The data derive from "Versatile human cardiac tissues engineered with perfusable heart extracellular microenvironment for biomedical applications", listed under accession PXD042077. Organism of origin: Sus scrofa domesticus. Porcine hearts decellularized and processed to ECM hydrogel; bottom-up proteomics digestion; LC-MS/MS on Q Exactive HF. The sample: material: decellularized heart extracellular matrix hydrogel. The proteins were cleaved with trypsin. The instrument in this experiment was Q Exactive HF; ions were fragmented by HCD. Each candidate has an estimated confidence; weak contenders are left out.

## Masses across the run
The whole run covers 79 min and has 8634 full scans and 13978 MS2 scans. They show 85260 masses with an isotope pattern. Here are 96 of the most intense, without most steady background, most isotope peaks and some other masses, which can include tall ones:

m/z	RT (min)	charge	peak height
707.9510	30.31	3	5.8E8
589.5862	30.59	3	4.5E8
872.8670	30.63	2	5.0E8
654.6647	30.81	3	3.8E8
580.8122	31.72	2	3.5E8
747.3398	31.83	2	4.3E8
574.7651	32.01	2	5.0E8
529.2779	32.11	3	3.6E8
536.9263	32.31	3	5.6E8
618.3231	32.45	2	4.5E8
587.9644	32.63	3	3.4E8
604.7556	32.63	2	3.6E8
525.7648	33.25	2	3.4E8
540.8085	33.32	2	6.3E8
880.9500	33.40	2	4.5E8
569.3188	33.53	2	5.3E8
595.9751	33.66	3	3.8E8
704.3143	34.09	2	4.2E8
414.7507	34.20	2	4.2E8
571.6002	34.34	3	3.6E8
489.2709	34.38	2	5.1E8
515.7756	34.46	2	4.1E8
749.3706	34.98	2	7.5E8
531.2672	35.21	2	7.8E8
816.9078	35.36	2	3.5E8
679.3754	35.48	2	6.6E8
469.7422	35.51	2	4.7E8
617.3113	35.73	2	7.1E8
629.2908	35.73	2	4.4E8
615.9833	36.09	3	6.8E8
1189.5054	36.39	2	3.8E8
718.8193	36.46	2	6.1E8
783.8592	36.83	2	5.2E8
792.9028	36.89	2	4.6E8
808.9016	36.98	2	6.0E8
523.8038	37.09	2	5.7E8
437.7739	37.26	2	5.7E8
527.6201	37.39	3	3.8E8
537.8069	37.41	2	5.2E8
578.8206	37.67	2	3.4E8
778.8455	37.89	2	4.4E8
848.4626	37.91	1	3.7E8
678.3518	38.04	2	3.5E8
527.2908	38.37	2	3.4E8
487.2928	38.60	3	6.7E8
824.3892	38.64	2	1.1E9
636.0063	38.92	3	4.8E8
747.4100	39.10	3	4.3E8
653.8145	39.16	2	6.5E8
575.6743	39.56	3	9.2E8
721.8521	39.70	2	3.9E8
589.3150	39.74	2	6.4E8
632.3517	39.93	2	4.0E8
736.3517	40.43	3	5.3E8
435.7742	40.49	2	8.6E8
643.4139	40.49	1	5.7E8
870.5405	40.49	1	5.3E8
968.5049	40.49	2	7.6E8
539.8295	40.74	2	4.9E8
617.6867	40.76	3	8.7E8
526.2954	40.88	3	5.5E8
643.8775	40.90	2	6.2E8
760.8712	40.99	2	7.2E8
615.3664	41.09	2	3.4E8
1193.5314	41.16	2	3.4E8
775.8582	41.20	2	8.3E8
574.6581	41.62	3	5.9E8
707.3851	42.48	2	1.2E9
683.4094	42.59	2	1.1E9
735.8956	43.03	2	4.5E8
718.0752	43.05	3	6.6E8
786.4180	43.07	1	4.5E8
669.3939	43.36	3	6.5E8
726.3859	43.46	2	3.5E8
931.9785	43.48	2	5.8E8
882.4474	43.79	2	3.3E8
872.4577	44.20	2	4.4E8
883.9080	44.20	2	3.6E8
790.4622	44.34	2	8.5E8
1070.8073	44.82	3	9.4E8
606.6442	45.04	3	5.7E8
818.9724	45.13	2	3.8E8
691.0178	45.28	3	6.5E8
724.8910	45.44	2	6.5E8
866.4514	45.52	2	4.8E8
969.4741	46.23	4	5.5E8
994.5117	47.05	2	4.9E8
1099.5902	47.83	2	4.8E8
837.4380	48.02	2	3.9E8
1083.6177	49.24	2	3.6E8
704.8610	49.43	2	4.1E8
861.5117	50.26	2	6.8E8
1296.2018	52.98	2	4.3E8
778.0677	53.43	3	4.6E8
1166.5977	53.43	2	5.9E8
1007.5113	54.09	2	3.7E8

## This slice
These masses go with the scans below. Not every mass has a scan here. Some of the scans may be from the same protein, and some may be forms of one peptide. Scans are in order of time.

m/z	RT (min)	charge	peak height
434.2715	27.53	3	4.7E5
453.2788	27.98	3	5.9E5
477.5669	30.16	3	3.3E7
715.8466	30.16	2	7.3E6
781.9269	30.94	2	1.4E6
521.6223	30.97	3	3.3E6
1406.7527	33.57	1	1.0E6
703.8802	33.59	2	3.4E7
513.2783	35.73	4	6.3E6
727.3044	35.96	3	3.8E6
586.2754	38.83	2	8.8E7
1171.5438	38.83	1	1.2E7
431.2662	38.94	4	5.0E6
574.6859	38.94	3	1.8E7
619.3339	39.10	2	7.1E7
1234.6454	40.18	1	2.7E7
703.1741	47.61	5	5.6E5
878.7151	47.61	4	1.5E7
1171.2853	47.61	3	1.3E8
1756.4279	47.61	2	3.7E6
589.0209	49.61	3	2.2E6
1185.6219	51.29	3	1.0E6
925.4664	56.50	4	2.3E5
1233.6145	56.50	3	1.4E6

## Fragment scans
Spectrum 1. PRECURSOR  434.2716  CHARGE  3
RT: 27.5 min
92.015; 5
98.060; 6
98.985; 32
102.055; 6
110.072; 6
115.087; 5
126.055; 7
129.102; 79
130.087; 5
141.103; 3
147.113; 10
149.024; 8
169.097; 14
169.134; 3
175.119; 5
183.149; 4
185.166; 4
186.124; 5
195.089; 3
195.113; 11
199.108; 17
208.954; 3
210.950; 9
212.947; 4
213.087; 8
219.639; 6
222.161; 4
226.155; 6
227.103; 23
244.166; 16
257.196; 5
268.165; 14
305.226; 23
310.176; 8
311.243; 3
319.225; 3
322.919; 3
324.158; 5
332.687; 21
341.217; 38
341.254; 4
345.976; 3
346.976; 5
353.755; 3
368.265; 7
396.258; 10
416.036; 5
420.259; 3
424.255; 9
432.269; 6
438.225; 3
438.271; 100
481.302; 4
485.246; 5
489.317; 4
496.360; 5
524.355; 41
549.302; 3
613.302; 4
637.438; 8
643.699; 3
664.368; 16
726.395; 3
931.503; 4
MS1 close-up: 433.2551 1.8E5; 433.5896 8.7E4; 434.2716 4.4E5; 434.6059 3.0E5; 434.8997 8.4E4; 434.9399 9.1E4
Interpreted peaks:
102.055: Imm-E
129.102: y1-18
130.087: y1-17
147.113: y1
219.639: y4^2+
226.155: y2-18
244.166: y2
268.165: internal PAV
319.225: b6^2+
324.158: internal PEP
332.687: y6^2+
341.217: y3
396.258: internal KPAV
420.259: y4-18
432.269: b8^2+
438.271: y4
549.302: y5-18
637.438: b6
664.368: y6
Peptide call: IKKPAVPEPPPK
Estimated probability: 0.90
Other possibilities: none

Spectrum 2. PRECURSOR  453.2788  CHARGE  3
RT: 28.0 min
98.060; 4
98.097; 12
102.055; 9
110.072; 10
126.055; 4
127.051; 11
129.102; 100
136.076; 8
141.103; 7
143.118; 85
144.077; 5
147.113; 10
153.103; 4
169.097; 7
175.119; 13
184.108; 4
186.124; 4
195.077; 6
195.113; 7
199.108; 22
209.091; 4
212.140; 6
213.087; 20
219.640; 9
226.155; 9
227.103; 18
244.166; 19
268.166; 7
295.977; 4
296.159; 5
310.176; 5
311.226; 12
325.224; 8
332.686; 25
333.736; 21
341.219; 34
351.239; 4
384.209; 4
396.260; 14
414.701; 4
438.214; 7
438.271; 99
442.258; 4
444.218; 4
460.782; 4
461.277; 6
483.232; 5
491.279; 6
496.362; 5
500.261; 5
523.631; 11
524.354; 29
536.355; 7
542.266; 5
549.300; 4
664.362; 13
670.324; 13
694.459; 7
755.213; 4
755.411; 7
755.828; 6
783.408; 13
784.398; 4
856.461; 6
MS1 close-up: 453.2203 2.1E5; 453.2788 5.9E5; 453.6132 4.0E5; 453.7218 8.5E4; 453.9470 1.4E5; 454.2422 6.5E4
Relative to scan 1, the neutral mass is about 57.02 Da heavier. Recurring here: that scan's y1, y2, y3, y4, y4^2+, y6 and y6^2+. Moved by the same mass, divided by the ion's charge: that scan's b6 to 694.459, b8^2+ to 460.782.
Interpreted peaks:
102.055: Imm-E
129.102: y1-18
141.103: b2-18^2+
143.118: a1
147.113: y1
169.097: internal PA
195.113: internal PP
199.108: internal PE-28
209.091: internal PE-18
219.640: y4^2+
226.155: y2-18
227.103: internal PE
244.166: y2
268.166: internal PAV
332.686: y6^2+
341.219: y3
396.260: b7^2+
438.271: y4
460.782: b8^2+
496.362: a4
524.354: b4
549.300: y5-18
664.362: y6
694.459: b6
Peptide call: (cam)-IKKPAVPEPPPK
Estimated probability: 0.60
Other possibilities: none

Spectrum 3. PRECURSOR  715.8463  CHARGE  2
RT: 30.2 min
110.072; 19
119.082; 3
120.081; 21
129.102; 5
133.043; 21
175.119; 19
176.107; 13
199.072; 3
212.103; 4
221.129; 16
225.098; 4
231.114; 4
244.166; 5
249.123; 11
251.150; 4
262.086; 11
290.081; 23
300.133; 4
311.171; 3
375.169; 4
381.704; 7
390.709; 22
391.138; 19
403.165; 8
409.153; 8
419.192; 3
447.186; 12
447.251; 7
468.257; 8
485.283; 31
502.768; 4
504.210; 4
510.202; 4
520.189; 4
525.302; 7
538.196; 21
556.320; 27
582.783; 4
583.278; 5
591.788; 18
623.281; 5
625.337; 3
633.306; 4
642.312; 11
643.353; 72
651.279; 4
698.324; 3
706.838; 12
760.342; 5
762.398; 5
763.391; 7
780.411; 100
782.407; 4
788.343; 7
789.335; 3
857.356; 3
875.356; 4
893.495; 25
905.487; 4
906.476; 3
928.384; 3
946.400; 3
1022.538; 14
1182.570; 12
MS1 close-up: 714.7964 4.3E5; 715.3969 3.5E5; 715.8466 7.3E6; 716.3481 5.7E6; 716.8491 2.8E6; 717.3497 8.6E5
Interpreted peaks:
110.072: Imm-H
120.081: Imm-F
133.043: Imm-C(cam)
175.119: y1
212.103: internal PN
221.129: a2
225.098: internal HS
231.114: b2-18
249.123: b2
251.150: internal IH
262.086: internal TC(cam)
290.081: internal C(cam)E
311.171: internal PNV
381.704: y7-18^2+
390.709: y7^2+
403.165: internal C(cam)EI
409.153: b3
447.251: y8^2+
468.257: y4-17
485.283: y4
502.768: y9-18^2+
504.210: internal TC(cam)EI
510.202: a4
520.189: b4-18
538.196: b4
556.320: y5
582.783: y10-18^2+
583.278: y10-17^2+
591.788: y10^2+
625.337: y6-18
633.306: y11-18^2+
642.312: y11^2+
643.353: y6
651.279: b5
706.838: precursor-18^2+
760.342: a6
762.398: y7-18
763.391: y7-17
780.411: y7
788.343: b6
857.356: b7-18
893.495: y8
946.400: b8
1022.538: y9
1182.570: y10
Peptide call: FTC(cam)EIHSAPNVR
Estimated probability: 0.99
Other possibilities: none

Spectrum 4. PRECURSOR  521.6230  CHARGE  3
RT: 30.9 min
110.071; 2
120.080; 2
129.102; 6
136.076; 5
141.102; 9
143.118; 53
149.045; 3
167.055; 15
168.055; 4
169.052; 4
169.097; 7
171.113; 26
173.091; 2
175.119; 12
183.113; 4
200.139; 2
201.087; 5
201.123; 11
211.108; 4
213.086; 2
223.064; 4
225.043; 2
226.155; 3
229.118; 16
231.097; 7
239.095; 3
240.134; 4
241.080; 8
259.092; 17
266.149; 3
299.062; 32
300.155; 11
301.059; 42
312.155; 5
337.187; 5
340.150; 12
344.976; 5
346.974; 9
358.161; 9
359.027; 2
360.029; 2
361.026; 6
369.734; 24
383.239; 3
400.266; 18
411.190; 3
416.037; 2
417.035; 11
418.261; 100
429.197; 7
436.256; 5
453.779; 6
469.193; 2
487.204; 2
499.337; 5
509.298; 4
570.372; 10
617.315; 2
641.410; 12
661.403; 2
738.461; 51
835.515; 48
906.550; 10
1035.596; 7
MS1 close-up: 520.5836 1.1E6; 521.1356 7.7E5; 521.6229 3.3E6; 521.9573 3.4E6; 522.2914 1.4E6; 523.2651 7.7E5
Interpreted peaks:
141.102: internal AP-28
143.118: a2
169.097: internal AP
171.113: b2
173.091: internal EA-28
175.119: y1
201.087: internal EA
201.123: internal VE-28
211.108: internal VE-18
226.155: internal PK
229.118: internal VE
231.097: internal EE-28
240.134: internal PAA
241.080: internal EE-18
259.092: internal EE
266.149: internal APP
300.155: b3
337.187: internal APPA
340.150: internal VEE-18
358.161: internal VEE
369.734: y7^2+
383.239: y3-17
400.266: y3
411.190: b4-18
418.261: y8^2+
429.197: b4
436.256: internal PPAAV
453.779: y9^2+
487.204: internal EEVE
499.337: y4
509.298: y10-18^2+
570.372: y5
641.410: y6
738.461: y7
835.515: y8
906.550: y9
1035.596: y10
Peptide call: AVEEVEAPPAAVPKR
Estimated probability: 0.99
Other possibilities: none

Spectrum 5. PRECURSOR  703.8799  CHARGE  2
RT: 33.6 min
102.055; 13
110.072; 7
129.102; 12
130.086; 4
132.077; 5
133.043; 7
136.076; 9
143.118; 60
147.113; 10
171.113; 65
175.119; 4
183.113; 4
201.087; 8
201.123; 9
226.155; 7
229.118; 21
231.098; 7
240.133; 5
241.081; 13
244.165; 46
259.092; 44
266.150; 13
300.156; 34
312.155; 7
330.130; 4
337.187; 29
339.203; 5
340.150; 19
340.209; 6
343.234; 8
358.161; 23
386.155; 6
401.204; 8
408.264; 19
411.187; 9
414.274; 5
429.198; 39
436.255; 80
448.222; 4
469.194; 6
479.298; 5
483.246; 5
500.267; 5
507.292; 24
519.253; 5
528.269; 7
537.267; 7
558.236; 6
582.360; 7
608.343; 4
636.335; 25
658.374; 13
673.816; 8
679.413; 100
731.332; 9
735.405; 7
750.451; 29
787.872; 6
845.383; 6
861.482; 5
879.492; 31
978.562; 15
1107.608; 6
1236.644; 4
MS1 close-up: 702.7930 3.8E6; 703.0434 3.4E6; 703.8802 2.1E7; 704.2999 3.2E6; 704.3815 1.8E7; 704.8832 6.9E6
Compared with scan 4, this peptide measures about 156.10 Da lighter. Recurring here: that scan's b2, b3 and b4. Shifted by that mass: scan 4's y3 to 244.165 (y2 here), y4 to 343.234 (y3 here), y5 to 414.274 (y4 here), y7 to 582.360 (y6 here), y8 to 679.413 (y7 here).
Interpreted peaks:
102.055: Imm-E
129.102: y1-18
130.086: y1-17
143.118: a2
147.113: y1
171.113: b2
201.087: internal EA
201.123: internal VE-28
226.155: y2-18
229.118: internal VE
231.098: internal EE-28
240.133: internal PAA
241.081: internal EE-18
244.165: y2
259.092: internal EE
266.150: internal APP
300.156: b3
337.187: internal APPA
339.203: internal PAAV
340.150: internal VEE-18
340.209: y7^2+
343.234: y3
358.161: internal VEE
401.204: a4
411.187: b4-18
414.274: y4
429.198: b4
436.255: internal PPAAV
528.269: b5
582.360: y6
679.413: y7
750.451: y8
861.482: y9-18
879.492: y9
978.562: y10
1107.608: y11
1236.644: y12
Peptide call: AVEEVEAPPAAVPK
Estimated probability: 0.99
Other possibilities: none

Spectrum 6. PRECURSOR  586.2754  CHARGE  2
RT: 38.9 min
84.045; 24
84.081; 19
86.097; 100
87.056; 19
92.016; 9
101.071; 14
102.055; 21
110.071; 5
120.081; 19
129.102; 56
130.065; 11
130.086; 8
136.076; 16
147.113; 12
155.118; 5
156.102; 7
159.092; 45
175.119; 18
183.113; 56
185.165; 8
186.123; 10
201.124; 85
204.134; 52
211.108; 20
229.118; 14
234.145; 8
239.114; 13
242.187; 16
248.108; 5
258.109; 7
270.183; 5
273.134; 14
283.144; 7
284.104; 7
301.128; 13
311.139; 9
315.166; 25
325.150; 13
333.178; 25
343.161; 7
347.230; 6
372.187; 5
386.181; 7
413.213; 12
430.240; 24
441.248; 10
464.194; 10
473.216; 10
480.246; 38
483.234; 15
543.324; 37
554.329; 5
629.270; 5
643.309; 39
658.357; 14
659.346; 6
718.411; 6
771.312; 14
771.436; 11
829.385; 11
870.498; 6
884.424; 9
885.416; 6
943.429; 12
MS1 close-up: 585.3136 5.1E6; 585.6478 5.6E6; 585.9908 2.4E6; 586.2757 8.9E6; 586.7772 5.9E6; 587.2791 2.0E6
Interpreted peaks:
84.045: Imm-E-18
84.081: Imm-K-17
87.056: Imm-N
102.055: a1
120.081: Imm-F
129.102: y1-18
130.086: y1-17
136.076: Imm-Y
147.113: y1
159.092: Imm-W
186.123: y2-18
201.124: a2
204.134: y2
211.108: b2-18
229.118: b2
273.134: internal NW-28
283.144: internal YF-28
301.128: internal NW
311.139: internal YF
315.166: a3
325.150: b3-18
333.178: y3
343.161: b3
464.194: internal NWY
480.246: y4
643.309: y5
829.385: y6
943.429: y7
Peptide call: EVNWYFEGK
Estimated probability: 0.99
Other possibilities: none

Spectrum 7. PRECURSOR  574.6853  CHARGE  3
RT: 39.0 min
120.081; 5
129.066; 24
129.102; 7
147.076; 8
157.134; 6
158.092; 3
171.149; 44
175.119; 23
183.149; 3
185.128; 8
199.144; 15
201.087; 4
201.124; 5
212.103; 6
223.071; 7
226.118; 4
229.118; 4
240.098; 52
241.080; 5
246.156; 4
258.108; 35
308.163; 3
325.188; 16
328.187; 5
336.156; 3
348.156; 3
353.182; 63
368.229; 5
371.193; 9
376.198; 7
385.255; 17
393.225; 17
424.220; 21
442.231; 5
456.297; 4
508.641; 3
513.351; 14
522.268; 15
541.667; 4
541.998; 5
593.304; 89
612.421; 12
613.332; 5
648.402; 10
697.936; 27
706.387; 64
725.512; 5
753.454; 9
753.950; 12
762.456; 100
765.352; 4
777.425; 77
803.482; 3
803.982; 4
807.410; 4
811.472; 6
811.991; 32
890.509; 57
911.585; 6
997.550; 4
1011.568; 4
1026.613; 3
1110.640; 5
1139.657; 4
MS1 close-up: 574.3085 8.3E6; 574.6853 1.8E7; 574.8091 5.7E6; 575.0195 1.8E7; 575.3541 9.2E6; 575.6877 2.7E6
Interpreted peaks:
158.092: y1-17
171.149: a2
175.119: y1
199.144: b2
328.187: b3
368.229: y3-17
385.255: y3
456.297: y7^2+
508.641: y12^3+
513.351: y4
541.667: y13^3+
541.998: y13^3+ isotope
612.421: y5
648.402: y10^2+
697.936: y11^2+
725.512: y6
753.454: y12-18^2+
753.950: y12-17^2+
762.456: y12^2+
803.482: y13-17^2+
803.982: y13-17^2+ isotope
811.472: b7
811.991: y13^2+
911.585: y7
997.550: b8
1026.613: y8
1110.640: b9
Peptide call: VVEVIRDWLVKPIR
Estimated probability: 0.99
Other possibilities: none

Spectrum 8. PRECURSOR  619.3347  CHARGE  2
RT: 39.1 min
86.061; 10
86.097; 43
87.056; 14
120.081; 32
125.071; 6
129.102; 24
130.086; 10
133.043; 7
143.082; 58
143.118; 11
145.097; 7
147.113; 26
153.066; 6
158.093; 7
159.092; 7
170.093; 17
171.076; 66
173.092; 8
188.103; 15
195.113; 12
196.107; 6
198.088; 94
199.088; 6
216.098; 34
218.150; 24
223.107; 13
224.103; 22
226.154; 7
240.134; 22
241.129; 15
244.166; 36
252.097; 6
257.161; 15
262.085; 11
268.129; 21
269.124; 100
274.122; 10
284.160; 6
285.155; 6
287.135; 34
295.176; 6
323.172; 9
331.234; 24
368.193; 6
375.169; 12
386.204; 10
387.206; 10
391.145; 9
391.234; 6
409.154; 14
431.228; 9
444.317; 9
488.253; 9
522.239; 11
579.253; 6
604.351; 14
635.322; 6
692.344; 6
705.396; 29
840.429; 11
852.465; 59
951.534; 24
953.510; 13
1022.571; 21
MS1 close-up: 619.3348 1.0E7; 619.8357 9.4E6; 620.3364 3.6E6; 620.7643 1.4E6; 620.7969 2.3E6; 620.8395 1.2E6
Interpreted peaks:
86.097: Imm-L/I
87.056: a1
120.081: Imm-F
129.102: y1-18
130.086: y1-17
133.043: Imm-C(cam)
145.097: internal TA-28
147.113: y1
173.092: internal TA
188.103: a2
198.088: b2-18
216.098: b2
218.150: y2
262.085: internal TC(cam)
269.124: b3-18
274.122: internal C(cam)I
287.135: b3
331.234: y3
368.193: b4-18
375.169: internal TC(cam)I
386.204: b4
387.206: internal C(cam)IL
391.145: internal FTC(cam)-18
409.154: internal FTC(cam)
444.317: y4
488.253: internal TC(cam)IL
522.239: internal FTC(cam)I
604.351: y5
705.396: y6
852.465: y7
951.534: y8
1022.571: y9
Peptide call: (cam)-GTAVFTC(cam)ILAK
Estimated probability: 0.65
Other possibilities: none

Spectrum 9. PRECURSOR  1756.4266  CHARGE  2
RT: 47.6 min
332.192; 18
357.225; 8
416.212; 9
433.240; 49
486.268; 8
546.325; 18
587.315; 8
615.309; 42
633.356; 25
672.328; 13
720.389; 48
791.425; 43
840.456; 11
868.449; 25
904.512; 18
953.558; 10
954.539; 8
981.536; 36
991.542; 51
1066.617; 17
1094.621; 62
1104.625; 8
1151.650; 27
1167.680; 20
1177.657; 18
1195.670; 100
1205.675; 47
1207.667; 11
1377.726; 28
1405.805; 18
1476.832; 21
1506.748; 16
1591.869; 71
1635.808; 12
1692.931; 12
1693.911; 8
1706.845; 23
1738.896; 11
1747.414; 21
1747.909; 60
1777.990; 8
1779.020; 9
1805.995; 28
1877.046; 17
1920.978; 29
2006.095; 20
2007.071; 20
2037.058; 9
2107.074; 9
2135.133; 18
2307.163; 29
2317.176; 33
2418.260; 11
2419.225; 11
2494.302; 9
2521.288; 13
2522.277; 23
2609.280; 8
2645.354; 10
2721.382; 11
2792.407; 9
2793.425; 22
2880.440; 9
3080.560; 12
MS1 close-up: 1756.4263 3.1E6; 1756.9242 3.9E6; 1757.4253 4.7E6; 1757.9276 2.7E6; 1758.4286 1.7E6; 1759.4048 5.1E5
Interpreted peaks:
332.192: y3
357.225: b3
416.212: y4-17
433.240: y4
486.268: b4
546.325: y5
587.315: a5
615.309: b5
633.356: y6
672.328: b6
720.389: y7
791.425: y8
840.456: a8
868.449: b8
904.512: y9
981.536: b9
991.542: y10
1094.621: b10
1104.625: y11
1167.680: a11
1177.657: b11-18
1195.670: b11
1205.675: y12
1377.726: y14
1405.805: b13
1476.832: b14
1506.748: y15
1591.869: b15
1635.808: y16
1692.931: b16
1706.845: y17
1747.414: precursor-18^2+
1747.909: precursor-17^2+
1805.995: b17
1877.046: b18
1920.978: y19
2006.095: b19
2135.133: b20
2307.163: b22
2317.176: y23
2418.260: y24
2521.288: b24
2522.277: b24 isotope
2721.382: b26
Peptide call: SLREEGPVILTPLADTIAEEGDTISLASSITNAK
Estimated probability: 0.99
Other possibilities: none

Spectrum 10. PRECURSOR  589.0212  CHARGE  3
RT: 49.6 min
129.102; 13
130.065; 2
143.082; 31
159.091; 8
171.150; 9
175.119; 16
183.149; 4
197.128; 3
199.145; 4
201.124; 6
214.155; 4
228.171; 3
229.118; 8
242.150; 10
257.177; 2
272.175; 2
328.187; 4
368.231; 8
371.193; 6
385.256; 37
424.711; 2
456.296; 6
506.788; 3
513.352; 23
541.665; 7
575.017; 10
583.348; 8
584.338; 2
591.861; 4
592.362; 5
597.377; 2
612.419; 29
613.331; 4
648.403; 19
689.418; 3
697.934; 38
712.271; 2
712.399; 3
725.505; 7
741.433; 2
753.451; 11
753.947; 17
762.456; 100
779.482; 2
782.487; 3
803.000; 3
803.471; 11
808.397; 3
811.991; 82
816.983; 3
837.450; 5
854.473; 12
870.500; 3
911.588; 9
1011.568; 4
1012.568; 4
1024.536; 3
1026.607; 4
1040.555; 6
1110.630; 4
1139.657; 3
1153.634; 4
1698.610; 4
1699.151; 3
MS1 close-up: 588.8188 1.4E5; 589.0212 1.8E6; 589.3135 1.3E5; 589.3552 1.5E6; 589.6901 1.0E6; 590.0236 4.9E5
Against scan 7, this peptide measures about 43.01 Da heavier. Shared peaks include scan 7's y7, y7^2+, y8, y10^2+, y11^2+, y12^2+, y13^2+ and y13^3+. Moved by the same mass: scan 7's b2 to 242.150, b3 to 371.193, b7 to 854.473, b8 to 1040.555, b9 to 1153.634.
Interpreted peaks:
143.082: b1
159.091: Imm-W
175.119: y1
201.124: internal VE-28
214.155: a2
228.171: internal VK
229.118: internal VE
242.150: b2
257.177: y4^2+
328.187: internal VEV
368.231: y3-17
371.193: b3
385.256: y3
456.296: y7^2+
513.352: y4
541.665: y13^3+
583.348: b5
591.861: y9^2+
592.362: y9^2+ isotope
612.419: y5
648.403: y10^2+
689.418: y11-17^2+
697.934: y11^2+
725.505: y6
753.451: y12-18^2+
753.947: y12-17^2+
762.456: y12^2+
803.471: y13-17^2+
811.991: y13^2+
837.450: b7-17
854.473: b7
911.588: y7
1026.607: y8
1040.555: b8
1153.634: b9
Peptide call: (carb)-VVEVIRDWLVKPIR
Estimated probability: 0.85
Other possibilities: none

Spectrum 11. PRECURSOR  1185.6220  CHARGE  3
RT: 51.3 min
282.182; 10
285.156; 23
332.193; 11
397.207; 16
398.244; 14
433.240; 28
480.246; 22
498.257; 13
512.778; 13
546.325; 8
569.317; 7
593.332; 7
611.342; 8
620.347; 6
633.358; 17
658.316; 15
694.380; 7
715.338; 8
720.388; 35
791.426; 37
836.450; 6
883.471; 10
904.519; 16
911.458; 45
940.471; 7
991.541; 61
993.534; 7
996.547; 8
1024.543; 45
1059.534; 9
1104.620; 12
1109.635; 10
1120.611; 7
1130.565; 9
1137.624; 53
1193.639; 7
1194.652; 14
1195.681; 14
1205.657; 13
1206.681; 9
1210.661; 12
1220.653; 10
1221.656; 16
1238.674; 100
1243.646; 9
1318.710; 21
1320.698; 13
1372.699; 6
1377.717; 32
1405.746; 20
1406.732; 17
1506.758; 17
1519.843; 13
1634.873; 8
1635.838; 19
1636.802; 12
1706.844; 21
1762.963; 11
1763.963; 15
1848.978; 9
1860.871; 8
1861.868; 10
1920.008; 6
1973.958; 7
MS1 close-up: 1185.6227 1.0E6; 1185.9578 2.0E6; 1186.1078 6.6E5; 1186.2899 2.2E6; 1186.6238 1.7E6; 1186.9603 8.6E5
Against scan 9, the neutral mass is about 43.01 Da heavier. Shared peaks include that scan's y6, y7, y8, y10, y11, y14, y15 and y17. Shifted by that mass: that scan's b5 to 658.316, b6 to 715.338, b8 to 911.458, b9 to 1024.543, b10 to 1137.624.
Interpreted peaks:
282.182: internal PLA
332.193: y3
397.207: internal PLAD
433.240: y4
498.257: internal PLADT
512.778: b9^2+
546.325: y5
569.317: b10^2+
611.342: internal PLADTI
633.358: y6
658.316: b5
715.338: b6
720.388: y7
791.426: y8
911.458: b8
991.541: y10
996.547: a9
1024.543: b9
1104.620: y11
1109.635: a10
1137.624: b10
1220.653: b11-18
1221.656: b11-17
1238.674: b11
1318.710: b12-17
1320.698: y13
1377.717: y14
1506.758: y15
1519.843: b14
1634.873: b15
1706.844: y17
Peptide call: (carb)-SLREEGPVILTPLADTIAEEGDTISLASSITNAK
Estimated probability: 0.75
Other possibilities: none

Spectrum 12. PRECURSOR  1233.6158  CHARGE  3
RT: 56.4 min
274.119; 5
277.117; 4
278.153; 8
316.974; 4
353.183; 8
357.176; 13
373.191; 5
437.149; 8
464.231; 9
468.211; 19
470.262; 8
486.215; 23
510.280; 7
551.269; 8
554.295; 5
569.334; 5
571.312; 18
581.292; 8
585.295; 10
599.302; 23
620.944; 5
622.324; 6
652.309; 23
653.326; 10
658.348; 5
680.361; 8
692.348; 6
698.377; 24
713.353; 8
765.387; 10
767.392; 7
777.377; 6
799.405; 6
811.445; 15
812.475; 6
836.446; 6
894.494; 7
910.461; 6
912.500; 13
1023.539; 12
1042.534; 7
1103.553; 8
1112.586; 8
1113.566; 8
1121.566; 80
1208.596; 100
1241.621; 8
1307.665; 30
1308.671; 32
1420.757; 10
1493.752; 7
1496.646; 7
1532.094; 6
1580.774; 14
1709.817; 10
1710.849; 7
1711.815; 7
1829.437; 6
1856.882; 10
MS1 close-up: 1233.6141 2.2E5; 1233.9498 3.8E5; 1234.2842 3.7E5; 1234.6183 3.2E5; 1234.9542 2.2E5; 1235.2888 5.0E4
Interpreted peaks:
274.119: internal C(cam)L
277.117: internal FE
278.153: y2
353.183: b3-18
357.176: internal IQD
373.191: internal C(cam)LV
437.149: internal FEC(cam)
464.231: y3
468.211: b4-18
470.262: internal IQDI
486.215: b4
551.269: y4
581.292: b5-18
599.302: b5
652.309: y5
680.361: b6-18
698.377: b6
765.387: y6
811.445: b7
894.494: b8-18
912.500: b8
1023.539: b9-18
1103.553: y10-18
1112.586: b10
1121.566: y10
1208.596: y11
1241.621: b11
1307.665: y12
1308.671: y12 isotope
1420.757: y13
1580.774: y14
1709.817: y15
1711.815: b17-18
1856.882: y16
Peptide call: EIQDIVLTEAESVGSSAIFEC(cam)LVSPSTAITSWMK
Estimated probability: 0.99
Other possibilities: none

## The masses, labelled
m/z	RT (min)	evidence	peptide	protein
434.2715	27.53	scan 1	IKKPAVPEPPPK	Titin (A0A8D0P1X1)
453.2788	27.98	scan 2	(cam)-IKKPAVPEPPPK (uncertain)	Titin (A0A8D0P1X1), if the peptide is right
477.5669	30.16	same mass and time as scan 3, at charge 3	FTC(cam)EIHSAPNVR	Titin (A0A8D0P1X1)
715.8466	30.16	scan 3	FTC(cam)EIHSAPNVR	Titin (A0A8D0P1X1)
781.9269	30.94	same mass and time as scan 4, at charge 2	AVEEVEAPPAAVPKR	Titin (A0A8D0P1X1)
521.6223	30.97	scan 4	AVEEVEAPPAAVPKR	Titin (A0A8D0P1X1)
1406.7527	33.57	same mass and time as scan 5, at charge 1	AVEEVEAPPAAVPK	Titin (A0A8D0P1X1)
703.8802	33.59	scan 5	AVEEVEAPPAAVPK	Titin (A0A8D0P1X1)
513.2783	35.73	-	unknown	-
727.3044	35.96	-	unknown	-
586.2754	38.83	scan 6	EVNWYFEGK	Titin (A0A8D0P1X1)
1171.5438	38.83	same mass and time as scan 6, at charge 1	EVNWYFEGK	Titin (A0A8D0P1X1)
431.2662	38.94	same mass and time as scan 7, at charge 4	VVEVIRDWLVKPIR	Titin (A0A8D0P1X1)
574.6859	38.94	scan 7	VVEVIRDWLVKPIR	Titin (A0A8D0P1X1)
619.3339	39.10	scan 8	(cam)-GTAVFTC(cam)ILAK (uncertain)	Titin (A0A8D0P1X1), if the peptide is right
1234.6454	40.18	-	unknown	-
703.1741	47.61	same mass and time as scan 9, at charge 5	SLREEGPVILTPLADTIAEEGDTISLASSITNAK	Titin (A0A8D0P1X1)
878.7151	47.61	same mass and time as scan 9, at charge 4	SLREEGPVILTPLADTIAEEGDTISLASSITNAK	Titin (A0A8D0P1X1)
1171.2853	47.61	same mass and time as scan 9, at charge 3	SLREEGPVILTPLADTIAEEGDTISLASSITNAK	Titin (A0A8D0P1X1)
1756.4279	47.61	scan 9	SLREEGPVILTPLADTIAEEGDTISLASSITNAK	Titin (A0A8D0P1X1)
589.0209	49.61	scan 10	(carb)-VVEVIRDWLVKPIR	Titin (A0A8D0P1X1)
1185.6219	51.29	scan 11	(carb)-SLREEGPVILTPLADTIAEEGDTISLASSITNAK (uncertain)	Titin (A0A8D0P1X1), if the peptide is right
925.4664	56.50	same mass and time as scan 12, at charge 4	EIQDIVLTEAESVGSSAIFEC(cam)LVSPSTAITSWMK	Titin (A0A8D0P1X1)
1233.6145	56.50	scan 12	EIQDIVLTEAESVGSSAIFEC(cam)LVSPSTAITSWMK	Titin (A0A8D0P1X1)

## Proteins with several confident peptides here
- Scans 1, 3, 4, 5, 6, 7, 9, 10 and 12: 8 peptides of Titin (A0A8D0P1X1). These scans cover residues 4341-4383, 4460-4471, 4579-4605, 4728-4761 and 4908-4921 of its 27034 residues. Scans 2, 8 and 11 may belong here too.